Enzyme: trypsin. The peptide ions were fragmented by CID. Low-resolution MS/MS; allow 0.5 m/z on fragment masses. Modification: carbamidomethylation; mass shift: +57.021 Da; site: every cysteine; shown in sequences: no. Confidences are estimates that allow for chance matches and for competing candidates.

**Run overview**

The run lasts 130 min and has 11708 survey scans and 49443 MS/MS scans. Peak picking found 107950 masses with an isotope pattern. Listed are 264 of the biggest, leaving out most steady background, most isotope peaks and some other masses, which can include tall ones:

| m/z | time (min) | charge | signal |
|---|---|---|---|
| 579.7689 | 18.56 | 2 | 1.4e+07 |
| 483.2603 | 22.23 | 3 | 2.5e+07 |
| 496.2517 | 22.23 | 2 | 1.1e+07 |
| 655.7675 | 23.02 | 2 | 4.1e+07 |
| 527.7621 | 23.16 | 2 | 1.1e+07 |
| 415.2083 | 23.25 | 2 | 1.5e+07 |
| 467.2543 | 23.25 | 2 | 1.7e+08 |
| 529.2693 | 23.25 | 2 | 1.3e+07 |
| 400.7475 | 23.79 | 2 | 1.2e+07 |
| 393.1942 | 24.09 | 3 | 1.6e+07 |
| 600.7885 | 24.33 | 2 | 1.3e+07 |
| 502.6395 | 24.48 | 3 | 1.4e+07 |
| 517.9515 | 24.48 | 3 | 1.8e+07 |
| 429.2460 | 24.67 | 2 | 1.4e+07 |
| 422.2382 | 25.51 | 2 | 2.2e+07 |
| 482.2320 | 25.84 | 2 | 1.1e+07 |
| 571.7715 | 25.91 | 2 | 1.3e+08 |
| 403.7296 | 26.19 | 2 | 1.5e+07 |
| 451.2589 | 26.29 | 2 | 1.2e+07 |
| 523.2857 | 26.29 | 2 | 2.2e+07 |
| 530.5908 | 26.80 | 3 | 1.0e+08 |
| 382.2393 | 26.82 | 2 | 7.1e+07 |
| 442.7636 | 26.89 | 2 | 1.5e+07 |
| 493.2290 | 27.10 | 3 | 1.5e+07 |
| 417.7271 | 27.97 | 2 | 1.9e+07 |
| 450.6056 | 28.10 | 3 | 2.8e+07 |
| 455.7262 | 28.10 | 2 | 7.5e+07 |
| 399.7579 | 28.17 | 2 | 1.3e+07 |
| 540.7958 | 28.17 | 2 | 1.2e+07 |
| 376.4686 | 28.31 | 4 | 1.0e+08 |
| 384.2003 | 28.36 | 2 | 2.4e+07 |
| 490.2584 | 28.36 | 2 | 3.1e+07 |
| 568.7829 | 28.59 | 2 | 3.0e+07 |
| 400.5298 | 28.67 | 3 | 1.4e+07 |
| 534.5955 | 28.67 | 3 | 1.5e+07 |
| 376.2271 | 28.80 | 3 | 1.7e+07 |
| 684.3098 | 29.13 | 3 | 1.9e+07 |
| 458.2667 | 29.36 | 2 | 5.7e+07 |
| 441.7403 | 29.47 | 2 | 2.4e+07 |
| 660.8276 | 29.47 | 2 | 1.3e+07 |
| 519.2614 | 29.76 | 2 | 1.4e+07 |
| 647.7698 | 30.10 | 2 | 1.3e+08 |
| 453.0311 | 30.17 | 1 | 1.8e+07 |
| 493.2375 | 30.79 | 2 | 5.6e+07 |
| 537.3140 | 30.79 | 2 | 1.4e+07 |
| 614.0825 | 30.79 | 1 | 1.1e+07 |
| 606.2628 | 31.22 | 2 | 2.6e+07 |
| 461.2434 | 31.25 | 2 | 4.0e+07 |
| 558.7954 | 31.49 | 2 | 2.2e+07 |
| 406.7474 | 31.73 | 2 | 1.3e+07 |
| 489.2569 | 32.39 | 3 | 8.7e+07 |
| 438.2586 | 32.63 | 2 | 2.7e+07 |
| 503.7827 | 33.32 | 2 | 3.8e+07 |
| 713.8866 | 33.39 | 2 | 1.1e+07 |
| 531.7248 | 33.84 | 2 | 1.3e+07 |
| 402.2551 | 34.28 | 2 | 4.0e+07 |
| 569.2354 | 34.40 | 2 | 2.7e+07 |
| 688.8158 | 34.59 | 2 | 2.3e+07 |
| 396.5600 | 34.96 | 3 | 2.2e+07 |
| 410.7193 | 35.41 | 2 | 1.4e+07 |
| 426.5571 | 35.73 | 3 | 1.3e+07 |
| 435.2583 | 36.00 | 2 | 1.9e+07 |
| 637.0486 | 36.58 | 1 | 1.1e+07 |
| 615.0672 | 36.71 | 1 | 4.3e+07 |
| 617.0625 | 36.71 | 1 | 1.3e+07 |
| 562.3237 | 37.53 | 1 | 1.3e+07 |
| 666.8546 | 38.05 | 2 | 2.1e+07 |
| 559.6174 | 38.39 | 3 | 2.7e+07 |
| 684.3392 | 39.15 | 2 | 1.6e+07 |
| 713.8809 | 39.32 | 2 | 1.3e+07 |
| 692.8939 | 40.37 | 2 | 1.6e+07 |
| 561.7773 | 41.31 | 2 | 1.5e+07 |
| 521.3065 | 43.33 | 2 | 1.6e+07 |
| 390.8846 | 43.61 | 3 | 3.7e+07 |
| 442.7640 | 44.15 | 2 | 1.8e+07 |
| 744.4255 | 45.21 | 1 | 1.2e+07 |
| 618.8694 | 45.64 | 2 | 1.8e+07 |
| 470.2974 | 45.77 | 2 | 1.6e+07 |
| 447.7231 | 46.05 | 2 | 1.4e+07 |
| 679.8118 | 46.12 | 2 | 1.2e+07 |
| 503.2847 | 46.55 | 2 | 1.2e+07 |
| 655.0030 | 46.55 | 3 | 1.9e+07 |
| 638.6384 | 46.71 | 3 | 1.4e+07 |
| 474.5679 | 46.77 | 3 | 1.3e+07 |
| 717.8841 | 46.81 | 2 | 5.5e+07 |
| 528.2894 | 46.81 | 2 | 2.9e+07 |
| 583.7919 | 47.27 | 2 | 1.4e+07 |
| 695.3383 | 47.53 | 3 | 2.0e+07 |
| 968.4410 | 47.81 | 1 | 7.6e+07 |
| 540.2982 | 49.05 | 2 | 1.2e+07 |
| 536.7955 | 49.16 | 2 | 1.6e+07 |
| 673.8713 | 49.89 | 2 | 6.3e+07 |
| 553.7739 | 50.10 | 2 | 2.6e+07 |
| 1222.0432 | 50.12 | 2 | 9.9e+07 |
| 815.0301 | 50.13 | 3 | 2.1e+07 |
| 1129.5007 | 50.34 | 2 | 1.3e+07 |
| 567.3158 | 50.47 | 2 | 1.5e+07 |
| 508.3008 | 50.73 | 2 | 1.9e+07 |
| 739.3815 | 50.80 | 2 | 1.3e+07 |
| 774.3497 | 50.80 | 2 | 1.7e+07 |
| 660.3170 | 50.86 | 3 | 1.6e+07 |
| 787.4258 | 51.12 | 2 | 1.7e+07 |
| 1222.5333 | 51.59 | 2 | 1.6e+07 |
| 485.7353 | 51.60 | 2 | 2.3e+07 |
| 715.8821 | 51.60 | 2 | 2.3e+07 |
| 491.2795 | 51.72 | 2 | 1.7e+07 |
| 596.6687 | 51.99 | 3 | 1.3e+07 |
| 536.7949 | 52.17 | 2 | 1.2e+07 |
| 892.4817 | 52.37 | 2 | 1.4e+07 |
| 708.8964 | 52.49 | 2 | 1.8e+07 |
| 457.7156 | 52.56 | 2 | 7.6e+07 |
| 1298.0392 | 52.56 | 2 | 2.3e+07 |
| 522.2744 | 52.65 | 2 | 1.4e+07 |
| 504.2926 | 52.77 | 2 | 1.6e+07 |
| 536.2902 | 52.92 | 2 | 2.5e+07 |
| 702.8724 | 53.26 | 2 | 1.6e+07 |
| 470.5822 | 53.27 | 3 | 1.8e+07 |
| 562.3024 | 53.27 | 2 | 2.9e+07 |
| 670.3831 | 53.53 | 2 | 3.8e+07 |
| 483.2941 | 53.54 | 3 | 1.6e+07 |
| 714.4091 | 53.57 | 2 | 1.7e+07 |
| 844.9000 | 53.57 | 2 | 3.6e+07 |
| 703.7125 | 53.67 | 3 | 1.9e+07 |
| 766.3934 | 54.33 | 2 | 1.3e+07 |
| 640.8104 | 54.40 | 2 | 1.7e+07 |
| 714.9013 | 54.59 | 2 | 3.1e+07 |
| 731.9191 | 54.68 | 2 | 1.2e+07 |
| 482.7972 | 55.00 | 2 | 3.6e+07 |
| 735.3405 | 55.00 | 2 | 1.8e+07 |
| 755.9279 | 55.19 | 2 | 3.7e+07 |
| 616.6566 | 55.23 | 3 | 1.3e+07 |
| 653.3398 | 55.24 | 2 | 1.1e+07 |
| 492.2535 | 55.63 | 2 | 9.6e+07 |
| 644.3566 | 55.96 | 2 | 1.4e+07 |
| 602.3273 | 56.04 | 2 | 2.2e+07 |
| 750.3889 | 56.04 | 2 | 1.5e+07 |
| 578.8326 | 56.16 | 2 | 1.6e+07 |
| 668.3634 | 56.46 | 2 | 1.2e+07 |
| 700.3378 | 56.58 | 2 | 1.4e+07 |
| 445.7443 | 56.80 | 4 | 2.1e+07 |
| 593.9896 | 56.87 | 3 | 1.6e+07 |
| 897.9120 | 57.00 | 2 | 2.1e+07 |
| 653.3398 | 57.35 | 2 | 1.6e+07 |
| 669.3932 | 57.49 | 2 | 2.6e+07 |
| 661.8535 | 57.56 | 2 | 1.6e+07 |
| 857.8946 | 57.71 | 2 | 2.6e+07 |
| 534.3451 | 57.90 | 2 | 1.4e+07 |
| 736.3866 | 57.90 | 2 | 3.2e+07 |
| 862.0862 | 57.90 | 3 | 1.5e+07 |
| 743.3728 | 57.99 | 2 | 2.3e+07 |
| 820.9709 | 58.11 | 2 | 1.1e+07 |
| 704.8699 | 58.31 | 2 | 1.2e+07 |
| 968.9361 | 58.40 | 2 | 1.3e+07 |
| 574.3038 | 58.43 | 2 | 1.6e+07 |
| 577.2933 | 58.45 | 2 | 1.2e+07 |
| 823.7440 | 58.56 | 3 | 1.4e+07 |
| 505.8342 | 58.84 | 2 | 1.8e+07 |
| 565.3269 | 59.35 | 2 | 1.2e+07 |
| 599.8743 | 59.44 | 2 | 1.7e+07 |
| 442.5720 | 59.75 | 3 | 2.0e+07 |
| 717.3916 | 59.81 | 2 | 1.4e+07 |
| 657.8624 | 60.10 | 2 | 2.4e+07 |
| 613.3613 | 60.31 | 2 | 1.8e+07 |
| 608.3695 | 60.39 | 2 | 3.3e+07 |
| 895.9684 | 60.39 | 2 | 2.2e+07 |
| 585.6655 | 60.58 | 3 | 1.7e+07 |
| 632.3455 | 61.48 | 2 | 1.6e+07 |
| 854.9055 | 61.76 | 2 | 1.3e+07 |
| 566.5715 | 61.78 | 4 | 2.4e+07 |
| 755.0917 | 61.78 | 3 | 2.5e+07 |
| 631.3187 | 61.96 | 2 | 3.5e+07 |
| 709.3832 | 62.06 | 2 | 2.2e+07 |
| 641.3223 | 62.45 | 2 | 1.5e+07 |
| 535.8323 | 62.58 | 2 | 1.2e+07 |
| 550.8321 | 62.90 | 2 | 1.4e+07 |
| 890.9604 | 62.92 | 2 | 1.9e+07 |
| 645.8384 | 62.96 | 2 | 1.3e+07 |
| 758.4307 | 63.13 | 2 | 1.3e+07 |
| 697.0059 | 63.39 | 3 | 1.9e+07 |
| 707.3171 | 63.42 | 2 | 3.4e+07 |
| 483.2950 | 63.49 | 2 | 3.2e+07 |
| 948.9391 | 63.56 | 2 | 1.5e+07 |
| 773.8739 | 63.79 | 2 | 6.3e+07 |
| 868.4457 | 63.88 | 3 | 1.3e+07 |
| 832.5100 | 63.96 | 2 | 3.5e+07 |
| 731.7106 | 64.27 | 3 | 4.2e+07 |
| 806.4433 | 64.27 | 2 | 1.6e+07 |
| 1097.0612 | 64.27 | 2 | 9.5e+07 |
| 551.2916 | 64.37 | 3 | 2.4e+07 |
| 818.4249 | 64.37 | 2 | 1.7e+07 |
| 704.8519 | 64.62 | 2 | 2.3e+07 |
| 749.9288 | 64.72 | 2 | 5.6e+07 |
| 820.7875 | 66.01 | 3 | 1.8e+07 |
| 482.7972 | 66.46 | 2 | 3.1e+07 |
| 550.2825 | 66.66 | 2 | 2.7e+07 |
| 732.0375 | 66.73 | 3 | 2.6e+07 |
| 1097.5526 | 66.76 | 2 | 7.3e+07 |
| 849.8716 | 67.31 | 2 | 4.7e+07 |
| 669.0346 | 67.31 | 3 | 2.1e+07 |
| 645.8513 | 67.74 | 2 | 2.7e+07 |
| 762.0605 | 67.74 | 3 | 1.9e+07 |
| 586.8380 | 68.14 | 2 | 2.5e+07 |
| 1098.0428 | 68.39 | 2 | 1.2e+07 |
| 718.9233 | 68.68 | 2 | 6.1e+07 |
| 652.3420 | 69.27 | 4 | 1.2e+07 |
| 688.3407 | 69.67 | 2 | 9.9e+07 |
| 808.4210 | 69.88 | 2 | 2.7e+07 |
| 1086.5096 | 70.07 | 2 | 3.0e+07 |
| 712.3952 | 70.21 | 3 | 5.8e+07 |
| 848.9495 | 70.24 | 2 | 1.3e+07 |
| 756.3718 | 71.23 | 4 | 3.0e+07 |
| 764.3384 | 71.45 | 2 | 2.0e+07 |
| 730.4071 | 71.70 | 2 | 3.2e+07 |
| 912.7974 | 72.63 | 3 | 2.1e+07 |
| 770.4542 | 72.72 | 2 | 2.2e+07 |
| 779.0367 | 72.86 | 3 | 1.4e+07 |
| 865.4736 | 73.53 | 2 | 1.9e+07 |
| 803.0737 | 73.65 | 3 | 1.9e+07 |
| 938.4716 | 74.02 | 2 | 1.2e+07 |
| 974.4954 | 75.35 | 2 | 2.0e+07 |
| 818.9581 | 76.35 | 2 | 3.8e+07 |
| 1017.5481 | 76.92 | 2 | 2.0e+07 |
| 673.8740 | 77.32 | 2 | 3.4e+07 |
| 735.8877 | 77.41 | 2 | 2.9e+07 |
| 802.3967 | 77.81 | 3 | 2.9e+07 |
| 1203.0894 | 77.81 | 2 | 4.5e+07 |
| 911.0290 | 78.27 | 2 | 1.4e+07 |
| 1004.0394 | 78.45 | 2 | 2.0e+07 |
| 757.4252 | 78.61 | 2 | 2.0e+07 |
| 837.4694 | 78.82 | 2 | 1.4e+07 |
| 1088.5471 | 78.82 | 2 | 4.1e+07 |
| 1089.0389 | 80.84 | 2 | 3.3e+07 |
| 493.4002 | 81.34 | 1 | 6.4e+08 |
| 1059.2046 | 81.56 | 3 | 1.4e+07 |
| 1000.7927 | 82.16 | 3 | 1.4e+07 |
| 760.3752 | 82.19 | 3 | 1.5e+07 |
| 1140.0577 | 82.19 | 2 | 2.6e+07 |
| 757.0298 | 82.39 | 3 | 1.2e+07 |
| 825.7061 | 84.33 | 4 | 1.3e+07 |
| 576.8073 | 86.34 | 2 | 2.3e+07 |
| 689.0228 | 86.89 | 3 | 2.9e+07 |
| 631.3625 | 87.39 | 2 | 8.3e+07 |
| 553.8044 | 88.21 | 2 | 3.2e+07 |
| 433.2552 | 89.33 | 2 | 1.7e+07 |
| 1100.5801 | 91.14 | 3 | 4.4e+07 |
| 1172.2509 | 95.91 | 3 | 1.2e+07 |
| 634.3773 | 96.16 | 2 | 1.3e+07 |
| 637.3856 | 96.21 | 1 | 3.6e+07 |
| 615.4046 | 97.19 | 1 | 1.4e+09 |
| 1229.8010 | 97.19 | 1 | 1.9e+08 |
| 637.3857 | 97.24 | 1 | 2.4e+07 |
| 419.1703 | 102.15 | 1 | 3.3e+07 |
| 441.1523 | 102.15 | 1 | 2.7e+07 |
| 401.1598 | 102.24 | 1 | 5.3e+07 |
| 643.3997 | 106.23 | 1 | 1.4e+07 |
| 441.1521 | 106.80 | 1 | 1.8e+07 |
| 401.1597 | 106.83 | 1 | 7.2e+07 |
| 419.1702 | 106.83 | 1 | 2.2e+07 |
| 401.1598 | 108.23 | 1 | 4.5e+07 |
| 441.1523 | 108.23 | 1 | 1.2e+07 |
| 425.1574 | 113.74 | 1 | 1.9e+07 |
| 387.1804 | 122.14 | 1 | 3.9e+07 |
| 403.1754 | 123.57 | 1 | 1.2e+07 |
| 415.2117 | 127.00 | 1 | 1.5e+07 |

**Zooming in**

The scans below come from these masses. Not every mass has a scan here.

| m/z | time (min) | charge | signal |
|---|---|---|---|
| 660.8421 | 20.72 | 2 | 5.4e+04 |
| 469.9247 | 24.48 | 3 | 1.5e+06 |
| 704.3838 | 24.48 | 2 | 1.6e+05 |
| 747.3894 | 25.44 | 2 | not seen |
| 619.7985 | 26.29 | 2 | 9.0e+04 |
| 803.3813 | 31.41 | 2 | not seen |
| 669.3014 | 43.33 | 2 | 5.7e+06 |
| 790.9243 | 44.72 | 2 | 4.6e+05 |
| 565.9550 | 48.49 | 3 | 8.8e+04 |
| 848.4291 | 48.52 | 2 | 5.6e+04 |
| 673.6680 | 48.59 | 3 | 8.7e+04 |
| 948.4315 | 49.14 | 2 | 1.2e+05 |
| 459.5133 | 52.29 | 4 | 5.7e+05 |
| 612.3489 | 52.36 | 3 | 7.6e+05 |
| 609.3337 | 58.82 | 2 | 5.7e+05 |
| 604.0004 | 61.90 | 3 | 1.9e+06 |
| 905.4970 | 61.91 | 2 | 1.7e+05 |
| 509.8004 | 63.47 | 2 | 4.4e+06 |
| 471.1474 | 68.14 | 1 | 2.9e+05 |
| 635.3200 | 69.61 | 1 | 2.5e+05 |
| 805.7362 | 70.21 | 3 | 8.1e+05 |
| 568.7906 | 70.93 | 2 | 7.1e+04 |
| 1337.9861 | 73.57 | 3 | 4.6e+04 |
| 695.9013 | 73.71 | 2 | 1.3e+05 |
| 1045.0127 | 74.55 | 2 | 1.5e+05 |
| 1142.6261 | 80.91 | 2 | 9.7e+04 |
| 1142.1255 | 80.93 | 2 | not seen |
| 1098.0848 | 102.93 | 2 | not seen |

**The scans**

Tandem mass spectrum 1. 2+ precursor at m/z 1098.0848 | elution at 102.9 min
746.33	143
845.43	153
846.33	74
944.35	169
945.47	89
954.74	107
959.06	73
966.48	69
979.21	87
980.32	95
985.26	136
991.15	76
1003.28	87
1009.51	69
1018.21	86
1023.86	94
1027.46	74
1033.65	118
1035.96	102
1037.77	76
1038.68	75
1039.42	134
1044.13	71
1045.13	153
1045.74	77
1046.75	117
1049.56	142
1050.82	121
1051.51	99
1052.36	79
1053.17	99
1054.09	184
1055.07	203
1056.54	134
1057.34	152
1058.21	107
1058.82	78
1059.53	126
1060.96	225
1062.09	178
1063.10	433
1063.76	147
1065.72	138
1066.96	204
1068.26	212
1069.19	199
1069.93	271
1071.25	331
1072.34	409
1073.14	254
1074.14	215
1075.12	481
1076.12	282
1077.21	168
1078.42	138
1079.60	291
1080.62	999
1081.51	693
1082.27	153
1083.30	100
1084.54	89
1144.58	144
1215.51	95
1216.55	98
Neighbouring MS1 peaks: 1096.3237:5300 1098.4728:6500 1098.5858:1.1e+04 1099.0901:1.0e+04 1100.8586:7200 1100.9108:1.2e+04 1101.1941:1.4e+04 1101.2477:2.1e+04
Candidates:
* LLAADSDFFASLVVDAVQSVK, probability 90%
Peak assignments: y7 at 746.33; y8 at 845.43; y8 isotope at 846.33; y9 at 944.35; y9 isotope at 945.47; b9 at 980.32; b10 at 1051.51; b10 isotope at 1052.36; y10 at 1057.34; y10 isotope at 1058.21; y11 at 1144.58; y12 at 1215.51

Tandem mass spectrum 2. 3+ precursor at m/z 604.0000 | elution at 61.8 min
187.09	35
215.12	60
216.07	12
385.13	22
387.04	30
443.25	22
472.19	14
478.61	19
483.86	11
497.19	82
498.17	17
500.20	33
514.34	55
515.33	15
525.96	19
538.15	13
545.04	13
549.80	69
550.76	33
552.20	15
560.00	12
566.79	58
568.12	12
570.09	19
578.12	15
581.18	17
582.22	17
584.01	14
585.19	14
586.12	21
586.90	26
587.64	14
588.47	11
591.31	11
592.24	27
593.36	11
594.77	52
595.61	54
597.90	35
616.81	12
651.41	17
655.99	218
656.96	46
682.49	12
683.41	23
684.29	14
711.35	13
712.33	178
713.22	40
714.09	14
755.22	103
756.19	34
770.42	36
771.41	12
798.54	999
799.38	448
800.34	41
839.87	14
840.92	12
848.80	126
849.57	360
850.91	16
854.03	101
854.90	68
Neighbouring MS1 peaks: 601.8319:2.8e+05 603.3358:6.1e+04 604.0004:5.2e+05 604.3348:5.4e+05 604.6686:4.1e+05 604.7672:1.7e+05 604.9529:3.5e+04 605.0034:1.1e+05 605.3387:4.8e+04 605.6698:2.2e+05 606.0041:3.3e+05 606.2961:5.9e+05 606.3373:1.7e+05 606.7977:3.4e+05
Candidates:
* ITGDIVLAAAYAHELPR, probability 99%
Peak assignments: a2 at 187.09; b2 at 215.12; y3 at 385.13; b4 at 387.04; y7 2+ at 443.25; y4-NH3 at 497.19; y4-NH3 isotope at 498.17; b5 at 500.20; y10 2+ at 549.80; y12 2+ at 655.99; b7 or y13 2+ at 712.33; y15 2+ at 798.54; y16 2+ at 848.80

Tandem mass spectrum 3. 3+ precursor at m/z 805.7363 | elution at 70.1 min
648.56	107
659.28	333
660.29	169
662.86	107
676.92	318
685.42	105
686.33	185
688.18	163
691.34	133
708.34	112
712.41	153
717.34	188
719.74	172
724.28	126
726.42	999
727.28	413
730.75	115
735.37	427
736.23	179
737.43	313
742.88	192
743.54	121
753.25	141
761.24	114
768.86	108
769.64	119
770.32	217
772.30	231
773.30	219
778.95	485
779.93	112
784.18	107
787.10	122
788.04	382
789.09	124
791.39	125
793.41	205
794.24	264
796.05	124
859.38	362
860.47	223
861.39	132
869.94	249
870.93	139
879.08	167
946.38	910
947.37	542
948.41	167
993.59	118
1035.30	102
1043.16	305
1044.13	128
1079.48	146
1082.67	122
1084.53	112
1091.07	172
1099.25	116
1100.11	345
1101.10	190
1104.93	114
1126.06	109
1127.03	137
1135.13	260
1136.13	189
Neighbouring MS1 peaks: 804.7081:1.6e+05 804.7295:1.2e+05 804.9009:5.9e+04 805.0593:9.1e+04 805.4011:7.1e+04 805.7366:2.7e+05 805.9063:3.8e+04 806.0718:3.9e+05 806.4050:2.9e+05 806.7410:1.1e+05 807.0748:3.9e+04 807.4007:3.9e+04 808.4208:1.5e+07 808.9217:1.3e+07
Candidates:
* STPEAEKYYAETVSSLNDVLAK, probability 90%
Peak assignments: y6 at 659.28; y6 isotope at 660.29; b13 2+ at 735.37; y7 at 772.30; b14 2+ at 778.95; y8 at 859.38; y8 isotope at 860.47; b16 2+ at 879.08; y9 at 946.38; y9 isotope at 947.37; b18 2+ at 993.59; b19 2+ at 1043.16; b21 2+ at 1135.13

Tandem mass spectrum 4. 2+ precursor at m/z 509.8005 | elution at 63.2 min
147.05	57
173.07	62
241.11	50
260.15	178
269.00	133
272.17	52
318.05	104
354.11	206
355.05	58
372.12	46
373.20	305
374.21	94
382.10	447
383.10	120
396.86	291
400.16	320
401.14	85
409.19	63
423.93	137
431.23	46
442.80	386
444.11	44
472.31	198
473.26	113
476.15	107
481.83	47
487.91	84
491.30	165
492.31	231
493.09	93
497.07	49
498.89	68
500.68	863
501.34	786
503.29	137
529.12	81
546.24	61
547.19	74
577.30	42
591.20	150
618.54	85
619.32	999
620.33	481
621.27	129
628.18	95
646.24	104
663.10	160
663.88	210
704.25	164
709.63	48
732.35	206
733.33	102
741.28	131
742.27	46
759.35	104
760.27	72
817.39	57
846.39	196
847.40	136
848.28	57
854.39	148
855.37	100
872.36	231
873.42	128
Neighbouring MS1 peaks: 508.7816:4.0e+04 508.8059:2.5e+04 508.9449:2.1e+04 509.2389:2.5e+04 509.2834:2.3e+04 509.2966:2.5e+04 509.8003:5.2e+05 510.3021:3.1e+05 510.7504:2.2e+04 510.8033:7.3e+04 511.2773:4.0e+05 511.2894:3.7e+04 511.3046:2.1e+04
Candidates:
* GDGGLFVLIK, probability 99%
Peak assignments: y1 at 147.05; b2 at 173.07; y2 at 260.15; b4-H2O at 269.00; a5 at 372.12; y3 at 373.20; y3 isotope at 374.21; b5-H2O at 382.10; b5-H2O isotope at 383.10; b5 at 400.16; b5 isotope at 401.14; y8 2+ at 423.93; y4 at 472.31; parent-H2O 2+ at 500.68; b6-H2O at 529.12; b6 at 547.19; y5 at 619.32; y5 isotope at 620.33; b7-H2O at 628.18; b7 at 646.24; y6 at 732.35; y6 isotope at 733.33; b8-H2O at 741.28; b8-H2O isotope at 742.27; b8 at 759.35; y8 at 846.39; y8 isotope at 847.40; b9-H2O at 854.39; b9-H2O isotope at 855.37; b9 at 872.36; b9 isotope at 873.42

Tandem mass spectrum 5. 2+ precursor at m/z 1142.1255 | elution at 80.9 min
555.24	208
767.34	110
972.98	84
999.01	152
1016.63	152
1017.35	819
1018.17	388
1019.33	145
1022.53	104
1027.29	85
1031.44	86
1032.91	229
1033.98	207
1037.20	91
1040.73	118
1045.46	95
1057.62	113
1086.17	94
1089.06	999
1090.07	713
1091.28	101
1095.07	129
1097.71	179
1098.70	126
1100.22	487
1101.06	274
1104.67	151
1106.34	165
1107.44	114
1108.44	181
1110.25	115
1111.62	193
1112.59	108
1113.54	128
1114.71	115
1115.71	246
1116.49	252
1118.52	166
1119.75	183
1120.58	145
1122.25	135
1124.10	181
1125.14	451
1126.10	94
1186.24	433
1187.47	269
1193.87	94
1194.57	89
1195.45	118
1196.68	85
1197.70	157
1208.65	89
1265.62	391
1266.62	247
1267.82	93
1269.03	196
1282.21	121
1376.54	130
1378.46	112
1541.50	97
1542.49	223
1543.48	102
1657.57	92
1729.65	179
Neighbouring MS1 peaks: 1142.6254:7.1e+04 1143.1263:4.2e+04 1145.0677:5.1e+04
Candidates:
* LVNCFVDGIGGEGVVLVLPTPK, probability 70%
Peak assignments: y5 at 555.24; y7 at 767.34; y10 at 1022.53; y12 at 1208.65; y13 at 1265.62; y13 isotope at 1266.62

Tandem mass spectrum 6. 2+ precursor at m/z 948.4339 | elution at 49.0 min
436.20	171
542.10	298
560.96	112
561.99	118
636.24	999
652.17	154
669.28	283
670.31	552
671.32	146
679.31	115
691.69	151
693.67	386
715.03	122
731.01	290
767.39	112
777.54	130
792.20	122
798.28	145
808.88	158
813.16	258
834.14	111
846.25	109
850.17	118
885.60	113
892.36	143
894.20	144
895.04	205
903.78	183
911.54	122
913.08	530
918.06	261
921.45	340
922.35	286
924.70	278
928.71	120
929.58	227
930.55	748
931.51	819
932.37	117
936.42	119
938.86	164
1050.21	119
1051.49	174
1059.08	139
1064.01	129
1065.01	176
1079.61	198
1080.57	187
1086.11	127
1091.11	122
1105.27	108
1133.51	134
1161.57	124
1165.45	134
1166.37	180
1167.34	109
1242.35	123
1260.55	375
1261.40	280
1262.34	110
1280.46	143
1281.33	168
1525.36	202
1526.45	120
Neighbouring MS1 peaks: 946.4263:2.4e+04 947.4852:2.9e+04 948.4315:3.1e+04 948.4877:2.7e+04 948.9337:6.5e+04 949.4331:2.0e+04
Candidates:
* DGVVSSADDEEGVSLGTMK, probability 99%
Peak assignments: y4 at 436.20; y6 at 636.24; y8 at 792.20; b9 at 846.25; y9 at 921.45; b12 at 1161.57; y11 at 1165.45; b13-H2O at 1242.35; b13 at 1260.55; b13 isotope at 1261.40; y12 at 1280.46

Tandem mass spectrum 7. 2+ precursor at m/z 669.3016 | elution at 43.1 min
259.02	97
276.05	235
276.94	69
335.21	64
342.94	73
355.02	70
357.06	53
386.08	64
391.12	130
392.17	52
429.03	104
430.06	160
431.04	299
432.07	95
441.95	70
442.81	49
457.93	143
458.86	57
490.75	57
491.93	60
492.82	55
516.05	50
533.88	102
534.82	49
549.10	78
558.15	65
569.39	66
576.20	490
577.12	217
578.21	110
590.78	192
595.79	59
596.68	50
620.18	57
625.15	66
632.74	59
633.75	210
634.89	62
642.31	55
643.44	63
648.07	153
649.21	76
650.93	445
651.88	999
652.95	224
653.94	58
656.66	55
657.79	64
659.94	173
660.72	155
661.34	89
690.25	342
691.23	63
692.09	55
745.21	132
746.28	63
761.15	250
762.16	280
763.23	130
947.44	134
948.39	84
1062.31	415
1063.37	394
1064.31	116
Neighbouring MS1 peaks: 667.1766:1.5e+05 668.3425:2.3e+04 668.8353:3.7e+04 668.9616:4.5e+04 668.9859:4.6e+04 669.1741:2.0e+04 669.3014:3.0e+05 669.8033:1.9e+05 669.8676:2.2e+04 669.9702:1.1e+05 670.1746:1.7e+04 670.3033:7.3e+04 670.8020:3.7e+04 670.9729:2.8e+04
Candidates:
* FQDWANPGSMGK, probability 99%
Peak assignments: b2-NH3 at 259.02; b2 at 276.05; y3 at 335.21; b3 at 391.12; a4 at 549.10; y6-H2O at 558.15; y6 at 576.20; y11 2+ at 595.79; a5 at 620.18; b5 at 648.07; b5 isotope at 649.21; y7 at 690.25; y7 isotope at 691.23; b6-NH3 at 745.21; b6-NH3 isotope at 746.28; y8 at 761.15; b6 at 762.16; b6 isotope at 763.23; y9 at 947.44; y9 isotope at 948.39; y10 at 1062.31

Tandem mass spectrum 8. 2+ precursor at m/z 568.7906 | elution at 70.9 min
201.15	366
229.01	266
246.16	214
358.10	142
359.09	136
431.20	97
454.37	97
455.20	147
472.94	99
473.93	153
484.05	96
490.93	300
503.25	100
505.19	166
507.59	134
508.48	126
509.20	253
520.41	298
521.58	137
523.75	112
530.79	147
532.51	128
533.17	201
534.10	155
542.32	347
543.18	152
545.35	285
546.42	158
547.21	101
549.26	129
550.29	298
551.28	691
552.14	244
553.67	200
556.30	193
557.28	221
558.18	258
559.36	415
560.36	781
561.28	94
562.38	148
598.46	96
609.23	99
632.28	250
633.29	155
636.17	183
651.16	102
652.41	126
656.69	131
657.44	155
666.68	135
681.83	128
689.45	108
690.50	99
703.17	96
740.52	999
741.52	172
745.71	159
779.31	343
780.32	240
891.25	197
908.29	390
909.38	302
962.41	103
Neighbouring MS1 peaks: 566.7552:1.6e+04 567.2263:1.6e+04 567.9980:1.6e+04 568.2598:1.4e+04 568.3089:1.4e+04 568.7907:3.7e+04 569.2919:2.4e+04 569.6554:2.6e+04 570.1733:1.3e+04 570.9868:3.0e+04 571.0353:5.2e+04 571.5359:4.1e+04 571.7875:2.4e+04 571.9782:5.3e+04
Candidates:
* DIEFSWLAR, probability 95%
Peak assignments: a2 at 201.15; b2 at 229.01; y2 at 246.16; b3 at 358.10; b4 at 505.19; y4 at 545.35; parent-H2O 2+ at 559.36; y5 at 632.28; y6 at 779.31; b7 at 891.25; y7 at 908.29; b8 at 962.41

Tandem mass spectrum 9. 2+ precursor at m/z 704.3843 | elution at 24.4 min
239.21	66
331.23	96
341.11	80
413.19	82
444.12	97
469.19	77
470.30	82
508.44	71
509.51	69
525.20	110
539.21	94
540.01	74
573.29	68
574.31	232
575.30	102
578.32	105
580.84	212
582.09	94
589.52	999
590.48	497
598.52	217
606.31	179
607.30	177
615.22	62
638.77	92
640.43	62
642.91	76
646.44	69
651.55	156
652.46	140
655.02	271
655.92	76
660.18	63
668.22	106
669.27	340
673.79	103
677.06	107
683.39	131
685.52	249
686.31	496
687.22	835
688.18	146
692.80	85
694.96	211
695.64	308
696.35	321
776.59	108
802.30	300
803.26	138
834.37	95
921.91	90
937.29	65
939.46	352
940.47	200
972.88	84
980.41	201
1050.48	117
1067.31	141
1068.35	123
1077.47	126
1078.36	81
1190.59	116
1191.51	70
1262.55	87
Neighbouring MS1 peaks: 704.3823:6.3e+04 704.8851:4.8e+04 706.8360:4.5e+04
Candidates:
* VIQQHVENEIAK, probability 99%
Peak assignments: y3 at 331.23; b3 at 341.11; b4 at 469.19; y8 2+ at 470.30; b9 2+ at 539.21; y5 at 574.31; y5 isotope at 575.30; a5 at 578.32; y10 2+ at 598.52; b5 at 606.31; y11 2+ at 655.02; y6-NH3 at 686.31; parent-H2O 2+ at 695.64; parent-NH3 2+ at 696.35; y7 at 802.30; y7 isotope at 803.26; b7 at 834.37; y8 at 939.46; y8 isotope at 940.47; y9-NH3 at 1050.48; b9 at 1077.47; b9 isotope at 1078.36; b10 at 1190.59; b10 isotope at 1191.51

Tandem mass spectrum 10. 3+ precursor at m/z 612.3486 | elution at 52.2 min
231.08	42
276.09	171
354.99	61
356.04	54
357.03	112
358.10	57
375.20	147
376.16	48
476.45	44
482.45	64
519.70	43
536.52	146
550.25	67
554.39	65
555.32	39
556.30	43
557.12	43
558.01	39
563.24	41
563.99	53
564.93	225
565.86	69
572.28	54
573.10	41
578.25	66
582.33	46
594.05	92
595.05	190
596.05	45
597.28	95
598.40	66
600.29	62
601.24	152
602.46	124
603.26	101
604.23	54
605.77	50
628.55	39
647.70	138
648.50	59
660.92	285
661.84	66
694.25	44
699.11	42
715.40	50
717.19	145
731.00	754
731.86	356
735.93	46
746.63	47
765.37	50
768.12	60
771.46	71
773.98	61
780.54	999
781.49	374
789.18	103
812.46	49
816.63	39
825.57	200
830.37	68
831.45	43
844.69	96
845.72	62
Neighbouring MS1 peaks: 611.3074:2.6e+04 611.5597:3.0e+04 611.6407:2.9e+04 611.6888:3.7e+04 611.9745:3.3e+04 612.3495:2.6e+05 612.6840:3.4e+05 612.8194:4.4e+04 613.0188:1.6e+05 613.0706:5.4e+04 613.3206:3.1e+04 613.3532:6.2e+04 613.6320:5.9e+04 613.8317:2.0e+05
Candidates:
* FKVPYELKDDQVLIK, probability 99%
Peak assignments: b2 at 276.09; b3-H2O at 357.03; b3 at 375.20; b3 isotope at 376.16; y9 2+ at 536.52; y5 at 600.29; y10 2+ at 601.24; y6 at 715.40; y12 2+ at 731.00; y13 2+ at 780.54; y7 at 830.37; y7 isotope at 831.45; y14 2+ at 844.69

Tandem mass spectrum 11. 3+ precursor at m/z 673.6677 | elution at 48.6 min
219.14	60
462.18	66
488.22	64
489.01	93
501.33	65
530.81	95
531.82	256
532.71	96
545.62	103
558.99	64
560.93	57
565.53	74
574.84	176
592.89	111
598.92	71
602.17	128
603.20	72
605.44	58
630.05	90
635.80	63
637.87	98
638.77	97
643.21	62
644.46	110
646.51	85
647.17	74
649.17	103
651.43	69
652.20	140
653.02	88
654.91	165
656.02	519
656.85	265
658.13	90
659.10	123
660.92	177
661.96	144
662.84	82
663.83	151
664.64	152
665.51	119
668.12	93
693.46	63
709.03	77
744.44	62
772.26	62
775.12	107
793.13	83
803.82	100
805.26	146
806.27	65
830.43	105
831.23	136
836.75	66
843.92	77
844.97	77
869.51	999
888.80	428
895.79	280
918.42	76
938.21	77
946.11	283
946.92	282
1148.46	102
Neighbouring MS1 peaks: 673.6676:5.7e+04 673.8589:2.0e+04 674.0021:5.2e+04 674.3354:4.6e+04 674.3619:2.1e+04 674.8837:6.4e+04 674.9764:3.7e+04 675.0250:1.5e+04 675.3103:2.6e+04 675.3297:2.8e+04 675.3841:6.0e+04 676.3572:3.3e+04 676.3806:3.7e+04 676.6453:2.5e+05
Candidates:
* KTMEINPDN(+0.98)GIMEELRK, probability 75%
* KTMEIN(+0.98)PDNGIMEELRK, probability 15%
Peak assignments (first sequence): y8 2+ at 488.22; y9 2+ or y4 at 545.62; b11-H2O 2+ at 598.92; y11 2+ at 652.20; y12 2+ at 709.03; y6 at 805.26; y6 isotope at 806.27; y15 2+ at 895.79; y7 at 918.42; y16 2+ at 946.11

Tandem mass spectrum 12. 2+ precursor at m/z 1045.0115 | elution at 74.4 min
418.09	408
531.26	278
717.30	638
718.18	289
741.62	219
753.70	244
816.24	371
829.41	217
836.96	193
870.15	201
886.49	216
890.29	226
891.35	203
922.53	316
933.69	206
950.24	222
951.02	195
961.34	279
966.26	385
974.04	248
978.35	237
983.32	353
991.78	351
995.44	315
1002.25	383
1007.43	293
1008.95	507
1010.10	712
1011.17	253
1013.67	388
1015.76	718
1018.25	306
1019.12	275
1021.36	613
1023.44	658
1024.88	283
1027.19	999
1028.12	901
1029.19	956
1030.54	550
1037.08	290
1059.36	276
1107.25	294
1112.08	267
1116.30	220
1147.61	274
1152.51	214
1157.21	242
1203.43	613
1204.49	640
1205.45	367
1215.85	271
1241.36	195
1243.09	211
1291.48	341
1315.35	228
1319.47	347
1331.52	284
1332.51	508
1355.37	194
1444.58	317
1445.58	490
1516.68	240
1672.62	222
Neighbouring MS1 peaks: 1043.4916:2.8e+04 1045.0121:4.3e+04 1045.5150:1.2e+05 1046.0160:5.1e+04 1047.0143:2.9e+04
Candidates:
* MNAEGAALQGSGWVWLGVDK, probability 99%
Peak assignments: y4 at 418.09; y5 at 531.26; y6 at 717.30; y6 isotope at 718.18; y7 at 816.24; b9 at 886.49; y18 2+ at 922.53; y8 at 1002.25; b11 at 1030.54; y9 at 1059.36; y11 at 1203.43; y12 at 1331.52; b14-NH3 at 1355.37; y13 at 1444.58

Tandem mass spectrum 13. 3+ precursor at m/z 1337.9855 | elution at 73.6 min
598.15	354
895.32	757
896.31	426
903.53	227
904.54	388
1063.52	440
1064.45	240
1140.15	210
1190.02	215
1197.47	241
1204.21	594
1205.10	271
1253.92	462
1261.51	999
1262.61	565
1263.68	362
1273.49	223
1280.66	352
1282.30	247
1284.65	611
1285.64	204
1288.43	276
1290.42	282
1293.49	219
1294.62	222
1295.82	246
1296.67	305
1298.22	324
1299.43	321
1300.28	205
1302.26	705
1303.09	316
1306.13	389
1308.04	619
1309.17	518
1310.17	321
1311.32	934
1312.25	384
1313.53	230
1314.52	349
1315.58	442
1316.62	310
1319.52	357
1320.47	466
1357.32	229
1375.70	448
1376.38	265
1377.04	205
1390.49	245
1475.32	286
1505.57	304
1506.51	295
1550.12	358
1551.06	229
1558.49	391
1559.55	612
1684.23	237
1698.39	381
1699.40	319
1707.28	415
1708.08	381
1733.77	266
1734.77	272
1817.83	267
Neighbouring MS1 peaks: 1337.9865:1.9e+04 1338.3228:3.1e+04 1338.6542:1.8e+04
Candidates:
* MEVWTPSHAGTTPDIQGIEDLNLN(+0.98)EPTPAPSLPEPQK at M+1, probability 60%
* MEVWTPSHAGTTPDIQGIEDLN(+0.98)LNEPTPAPSLPEPQK at M+1, probability 25%
Peak assignments (first sequence): y5 at 598.15; y8 at 895.32; y8 isotope at 896.31; y10 at 1063.52; y10 isotope at 1064.45; b21 2+ at 1140.15; b11 at 1197.47; b23 2+ at 1253.92; y12 at 1261.51; y12 isotope at 1262.61; b24 2+ at 1311.32; y25 2+ at 1357.32; b25 2+ at 1375.70; y13 at 1390.49; y14 at 1505.57; y14 isotope at 1506.51; b29 2+ at 1558.49; b32 2+ at 1707.28; b16-H2O or y33 2+ at 1733.77; y34-NH3 2+ or y34-H2O 2+ at 1817.83

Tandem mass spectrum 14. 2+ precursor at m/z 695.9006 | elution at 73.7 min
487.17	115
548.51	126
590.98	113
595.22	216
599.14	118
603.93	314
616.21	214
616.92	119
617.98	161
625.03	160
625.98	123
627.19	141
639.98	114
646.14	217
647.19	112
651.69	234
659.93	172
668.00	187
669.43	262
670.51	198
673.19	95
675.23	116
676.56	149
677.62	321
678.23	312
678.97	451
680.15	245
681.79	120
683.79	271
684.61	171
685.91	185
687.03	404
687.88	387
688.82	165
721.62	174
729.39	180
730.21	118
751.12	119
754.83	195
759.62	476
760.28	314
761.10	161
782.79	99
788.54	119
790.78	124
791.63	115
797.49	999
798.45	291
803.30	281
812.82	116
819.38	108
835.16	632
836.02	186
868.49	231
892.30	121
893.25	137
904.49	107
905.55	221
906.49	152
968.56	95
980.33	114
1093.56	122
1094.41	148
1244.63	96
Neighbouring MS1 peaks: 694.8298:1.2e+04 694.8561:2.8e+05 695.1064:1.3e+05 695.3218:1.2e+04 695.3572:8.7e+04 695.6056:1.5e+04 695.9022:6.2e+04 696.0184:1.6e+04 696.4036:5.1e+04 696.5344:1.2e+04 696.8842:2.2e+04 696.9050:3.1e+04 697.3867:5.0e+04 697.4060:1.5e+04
Candidates:
* LAINSYLEQLVK, probability 90%
Peak assignments: y4 at 487.17; y10 2+ at 603.93; y5 at 616.21; parent-H2O 2+ at 687.03; y6 at 729.39; b8 at 904.49; y9 at 1093.56; b11 at 1244.63

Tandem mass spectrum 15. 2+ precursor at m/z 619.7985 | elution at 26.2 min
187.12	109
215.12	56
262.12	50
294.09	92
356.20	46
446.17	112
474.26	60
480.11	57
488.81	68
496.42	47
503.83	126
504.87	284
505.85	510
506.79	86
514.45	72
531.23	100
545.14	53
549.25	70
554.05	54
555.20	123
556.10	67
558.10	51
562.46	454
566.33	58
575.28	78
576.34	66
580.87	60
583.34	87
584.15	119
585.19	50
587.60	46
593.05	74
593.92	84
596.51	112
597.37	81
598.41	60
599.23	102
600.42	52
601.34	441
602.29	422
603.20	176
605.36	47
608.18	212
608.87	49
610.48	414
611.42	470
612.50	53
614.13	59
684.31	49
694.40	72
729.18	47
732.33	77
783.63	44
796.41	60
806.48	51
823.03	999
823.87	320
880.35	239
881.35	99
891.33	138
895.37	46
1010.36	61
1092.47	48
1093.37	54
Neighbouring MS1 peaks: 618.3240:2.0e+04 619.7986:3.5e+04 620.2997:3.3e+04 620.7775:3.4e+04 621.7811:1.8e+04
Candidates:
* DDKGEGYLVDK, probability 85%
* DDKADGYLVDK, probability 10%
Peak assignments (first sequence): y2 at 262.12; y4 at 474.26; y9 2+ at 504.87; b5 at 545.14; y10 2+ at 562.46; b6-H2O at 584.15; parent-H2O 2+ at 610.48; y6 at 694.40; y7-NH3 at 806.48; y7 at 823.03; y7 isotope at 823.87; y8 at 880.35; y8 isotope at 881.35; b10 at 1092.47

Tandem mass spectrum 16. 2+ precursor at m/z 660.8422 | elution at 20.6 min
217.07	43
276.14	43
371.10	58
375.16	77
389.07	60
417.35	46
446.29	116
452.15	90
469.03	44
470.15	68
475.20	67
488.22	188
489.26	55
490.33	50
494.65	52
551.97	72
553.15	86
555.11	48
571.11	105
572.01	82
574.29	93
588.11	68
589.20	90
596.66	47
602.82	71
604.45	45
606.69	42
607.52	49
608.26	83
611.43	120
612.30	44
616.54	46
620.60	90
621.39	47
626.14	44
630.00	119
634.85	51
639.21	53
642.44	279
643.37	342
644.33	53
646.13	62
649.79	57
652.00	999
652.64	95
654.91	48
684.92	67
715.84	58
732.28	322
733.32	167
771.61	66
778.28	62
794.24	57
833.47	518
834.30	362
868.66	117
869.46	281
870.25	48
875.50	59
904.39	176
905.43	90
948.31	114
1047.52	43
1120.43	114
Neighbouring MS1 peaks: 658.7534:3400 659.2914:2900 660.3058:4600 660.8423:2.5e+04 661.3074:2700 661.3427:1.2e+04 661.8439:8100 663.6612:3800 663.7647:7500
Candidates:
* VTN(+0.98)TATGTQATVR, probability 95%
Peak assignments: y3 at 375.16; a4 at 389.07; y4 at 446.29; b5-H2O at 470.15; b5 at 488.22; b5 isotope at 489.26; b6-H2O at 571.11; y5 at 574.29; b6 at 589.20; y12 2+ at 611.43; b7 at 646.13; parent-H2O 2+ at 652.00; parent-NH3 2+ at 652.64; y7 at 732.28; y7 isotope at 733.32; y8 at 833.47; b9 at 875.50; y9 at 904.39; y9 isotope at 905.43; b11 at 1047.52; y11 at 1120.43

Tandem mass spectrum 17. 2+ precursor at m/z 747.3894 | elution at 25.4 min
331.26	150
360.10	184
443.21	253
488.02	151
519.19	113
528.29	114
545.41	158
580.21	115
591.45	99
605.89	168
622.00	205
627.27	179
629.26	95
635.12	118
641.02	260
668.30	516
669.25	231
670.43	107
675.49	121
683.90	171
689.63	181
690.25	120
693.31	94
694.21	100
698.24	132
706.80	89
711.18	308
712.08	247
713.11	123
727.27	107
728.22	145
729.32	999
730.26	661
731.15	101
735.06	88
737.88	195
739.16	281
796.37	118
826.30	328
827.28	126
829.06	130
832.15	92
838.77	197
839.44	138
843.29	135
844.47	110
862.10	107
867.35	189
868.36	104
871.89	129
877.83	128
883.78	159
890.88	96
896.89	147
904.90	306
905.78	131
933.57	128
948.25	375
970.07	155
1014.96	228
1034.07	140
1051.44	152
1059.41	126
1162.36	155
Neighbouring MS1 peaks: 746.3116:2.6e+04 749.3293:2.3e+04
Candidates:
* GGVGADAVAQPQPAQK, probability 99%
Peak assignments: y4 at 443.21; y10 2+ at 519.19; b7 at 528.29; b8 at 627.27; y13 2+ at 641.02; y6 at 668.30; y6 isotope at 669.25; b9 at 698.24; y7 at 796.37; b10 at 826.30; b10 isotope at 827.28; y8 at 867.35; y8 isotope at 868.36; b12 at 1051.44

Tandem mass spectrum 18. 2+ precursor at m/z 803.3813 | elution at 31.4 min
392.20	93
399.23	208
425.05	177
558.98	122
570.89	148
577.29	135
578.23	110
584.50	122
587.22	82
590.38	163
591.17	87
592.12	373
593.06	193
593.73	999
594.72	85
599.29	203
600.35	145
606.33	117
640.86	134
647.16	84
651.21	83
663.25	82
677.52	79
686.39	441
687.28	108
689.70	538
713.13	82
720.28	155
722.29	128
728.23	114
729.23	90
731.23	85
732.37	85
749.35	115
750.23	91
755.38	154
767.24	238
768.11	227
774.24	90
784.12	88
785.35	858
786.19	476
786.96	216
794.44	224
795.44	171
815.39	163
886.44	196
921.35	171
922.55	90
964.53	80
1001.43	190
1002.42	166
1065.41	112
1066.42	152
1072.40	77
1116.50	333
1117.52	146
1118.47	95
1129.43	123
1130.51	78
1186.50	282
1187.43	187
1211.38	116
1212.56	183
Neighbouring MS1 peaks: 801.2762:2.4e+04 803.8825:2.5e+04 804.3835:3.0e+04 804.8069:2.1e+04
Candidates: none found

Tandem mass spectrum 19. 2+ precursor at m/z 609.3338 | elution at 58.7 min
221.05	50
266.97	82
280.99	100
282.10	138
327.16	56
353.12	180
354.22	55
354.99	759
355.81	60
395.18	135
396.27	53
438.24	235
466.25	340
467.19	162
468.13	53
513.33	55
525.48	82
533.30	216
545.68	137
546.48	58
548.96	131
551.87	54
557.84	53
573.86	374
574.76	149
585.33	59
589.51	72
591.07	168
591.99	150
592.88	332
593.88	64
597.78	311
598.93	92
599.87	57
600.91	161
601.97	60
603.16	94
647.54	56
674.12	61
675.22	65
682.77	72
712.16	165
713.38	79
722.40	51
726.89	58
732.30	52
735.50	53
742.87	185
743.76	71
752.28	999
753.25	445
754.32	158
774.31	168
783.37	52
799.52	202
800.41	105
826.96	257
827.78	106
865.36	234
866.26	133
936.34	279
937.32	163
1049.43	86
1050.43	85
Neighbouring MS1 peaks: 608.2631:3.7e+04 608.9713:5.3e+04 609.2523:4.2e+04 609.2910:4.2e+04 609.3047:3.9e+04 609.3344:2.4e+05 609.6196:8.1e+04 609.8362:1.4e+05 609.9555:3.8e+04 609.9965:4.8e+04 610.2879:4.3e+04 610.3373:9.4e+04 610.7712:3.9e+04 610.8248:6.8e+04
Candidates:
* APIALPMETFK, probability 99%
Peak assignments: b3 at 282.10; b4 at 353.12; b4 isotope at 354.22; y3 at 395.18; a5 at 438.24; b5 at 466.25; y9 2+ at 525.48; y10 2+ at 573.86; y6 at 752.28; y6 isotope at 753.25; y7 at 865.36; y7 isotope at 866.26; y8 at 936.34; y8 isotope at 937.32; y9 at 1049.43

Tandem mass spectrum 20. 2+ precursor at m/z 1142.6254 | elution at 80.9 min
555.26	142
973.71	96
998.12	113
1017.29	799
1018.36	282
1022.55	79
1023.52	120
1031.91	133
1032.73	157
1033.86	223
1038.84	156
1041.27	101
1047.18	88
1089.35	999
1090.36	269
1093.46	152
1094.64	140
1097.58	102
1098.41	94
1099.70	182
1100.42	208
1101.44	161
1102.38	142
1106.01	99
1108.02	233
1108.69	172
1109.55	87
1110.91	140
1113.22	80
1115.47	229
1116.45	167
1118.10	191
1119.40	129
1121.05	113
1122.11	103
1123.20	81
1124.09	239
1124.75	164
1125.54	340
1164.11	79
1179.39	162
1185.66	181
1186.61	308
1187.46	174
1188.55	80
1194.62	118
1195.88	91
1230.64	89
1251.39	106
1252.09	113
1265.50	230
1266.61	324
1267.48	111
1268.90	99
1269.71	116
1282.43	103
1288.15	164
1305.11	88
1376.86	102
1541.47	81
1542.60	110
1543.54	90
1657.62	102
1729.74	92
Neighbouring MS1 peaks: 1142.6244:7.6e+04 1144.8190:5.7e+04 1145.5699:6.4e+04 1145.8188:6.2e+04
Candidates: none found

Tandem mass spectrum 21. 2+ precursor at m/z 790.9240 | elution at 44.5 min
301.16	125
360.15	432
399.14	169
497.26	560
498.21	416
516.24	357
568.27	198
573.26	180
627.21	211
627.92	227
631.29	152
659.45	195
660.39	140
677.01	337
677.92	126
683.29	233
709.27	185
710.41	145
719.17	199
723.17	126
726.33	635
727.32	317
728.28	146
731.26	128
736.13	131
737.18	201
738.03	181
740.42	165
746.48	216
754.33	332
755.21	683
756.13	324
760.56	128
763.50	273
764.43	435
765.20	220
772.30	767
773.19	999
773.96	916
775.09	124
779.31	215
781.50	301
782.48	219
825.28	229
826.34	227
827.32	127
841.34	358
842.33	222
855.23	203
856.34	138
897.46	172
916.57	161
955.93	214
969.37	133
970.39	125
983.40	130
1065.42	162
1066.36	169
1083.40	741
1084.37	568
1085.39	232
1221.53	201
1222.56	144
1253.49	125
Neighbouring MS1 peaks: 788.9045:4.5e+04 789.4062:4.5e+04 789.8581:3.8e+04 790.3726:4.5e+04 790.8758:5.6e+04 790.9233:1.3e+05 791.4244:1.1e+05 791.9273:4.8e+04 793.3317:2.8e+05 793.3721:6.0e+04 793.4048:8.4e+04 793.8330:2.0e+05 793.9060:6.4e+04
Candidates:
* EVVAVNQDPLGVQGR, probability 99%
Peak assignments: y3 at 360.15; b4 at 399.14; y5 at 516.24; y12 2+ at 627.21; y13 2+ at 677.01; y7 at 726.33; y7 isotope at 727.32; b7 at 740.42; parent-H2O 2+ at 781.50; y8 at 841.34; y8 isotope at 842.33; b8 at 855.23; b8 isotope at 856.34; y9 at 969.37; b10 at 1065.42; y10 at 1083.40; y10 isotope at 1084.37; b12 at 1221.53; b12 isotope at 1222.56; y12 at 1253.49

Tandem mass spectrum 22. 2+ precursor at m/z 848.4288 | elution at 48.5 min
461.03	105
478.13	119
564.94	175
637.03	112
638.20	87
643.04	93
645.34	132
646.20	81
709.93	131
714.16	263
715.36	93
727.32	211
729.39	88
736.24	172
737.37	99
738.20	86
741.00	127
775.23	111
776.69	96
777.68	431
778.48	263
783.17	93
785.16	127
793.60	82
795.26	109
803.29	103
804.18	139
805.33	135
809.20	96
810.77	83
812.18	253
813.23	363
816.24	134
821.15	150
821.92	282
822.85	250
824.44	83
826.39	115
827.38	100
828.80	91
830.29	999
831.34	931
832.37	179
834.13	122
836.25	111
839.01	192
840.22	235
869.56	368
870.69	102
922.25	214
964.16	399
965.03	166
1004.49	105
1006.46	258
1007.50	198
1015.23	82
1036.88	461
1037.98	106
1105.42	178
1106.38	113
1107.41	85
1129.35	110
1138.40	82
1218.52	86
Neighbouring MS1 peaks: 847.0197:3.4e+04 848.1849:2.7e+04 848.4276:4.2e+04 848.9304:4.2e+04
Candidates:
* NYEAIVYERPWQK, probability 99%
Peak assignments: b4-NH3 or y3 at 461.03; b4 at 478.13; y10 2+ at 645.34; y11 2+ at 709.93; y5 at 714.16; y5 isotope at 715.36; b7-NH3 at 836.25; y7 at 1006.46; y7 isotope at 1007.50; y8 at 1105.42; y8 isotope at 1106.38; b9 at 1138.40; y9 at 1218.52

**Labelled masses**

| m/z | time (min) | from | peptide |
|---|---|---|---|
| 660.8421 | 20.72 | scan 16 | VTN(+0.98)TATGTQATVR |
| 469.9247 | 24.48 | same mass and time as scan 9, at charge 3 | VIQQHVENEIAK |
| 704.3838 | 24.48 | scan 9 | VIQQHVENEIAK |
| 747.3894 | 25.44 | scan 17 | GGVGADAVAQPQPAQK |
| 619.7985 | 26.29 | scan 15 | DDKGEGYLVDK |
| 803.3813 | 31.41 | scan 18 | unassigned |
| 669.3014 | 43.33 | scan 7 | FQDWANPGSMGK |
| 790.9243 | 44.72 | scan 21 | EVVAVNQDPLGVQGR |
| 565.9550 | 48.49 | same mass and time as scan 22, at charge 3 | NYEAIVYERPWQK |
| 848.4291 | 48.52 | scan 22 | NYEAIVYERPWQK |
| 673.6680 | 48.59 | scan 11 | KTMEINPDN(+0.98)GIMEELRK (site uncertain) |
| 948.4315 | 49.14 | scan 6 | DGVVSSADDEEGVSLGTMK |
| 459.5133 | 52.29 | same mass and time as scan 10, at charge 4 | FKVPYELKDDQVLIK |
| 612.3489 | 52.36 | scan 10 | FKVPYELKDDQVLIK |
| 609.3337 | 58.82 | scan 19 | APIALPMETFK |
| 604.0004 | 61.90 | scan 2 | ITGDIVLAAAYAHELPR |
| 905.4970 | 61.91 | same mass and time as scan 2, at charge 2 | ITGDIVLAAAYAHELPR |
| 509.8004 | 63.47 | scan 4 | GDGGLFVLIK |
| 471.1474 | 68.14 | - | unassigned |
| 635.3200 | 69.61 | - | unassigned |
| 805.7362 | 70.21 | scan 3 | STPEAEKYYAETVSSLNDVLAK |
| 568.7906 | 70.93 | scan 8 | DIEFSWLAR |
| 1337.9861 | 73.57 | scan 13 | MEVWTPSHAGTTPDIQGIEDLNLN(+0.98)EPTPAPSLPEPQK at M+1 (uncertain) |
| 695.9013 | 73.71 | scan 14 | LAINSYLEQLVK |
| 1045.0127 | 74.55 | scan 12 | MNAEGAALQGSGWVWLGVDK |
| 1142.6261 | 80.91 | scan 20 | unassigned |
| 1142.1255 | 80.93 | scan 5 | LVNCFVDGIGGEGVVLVLPTPK (uncertain) |
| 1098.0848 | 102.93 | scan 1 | LLAADSDFFASLVVDAVQSVK |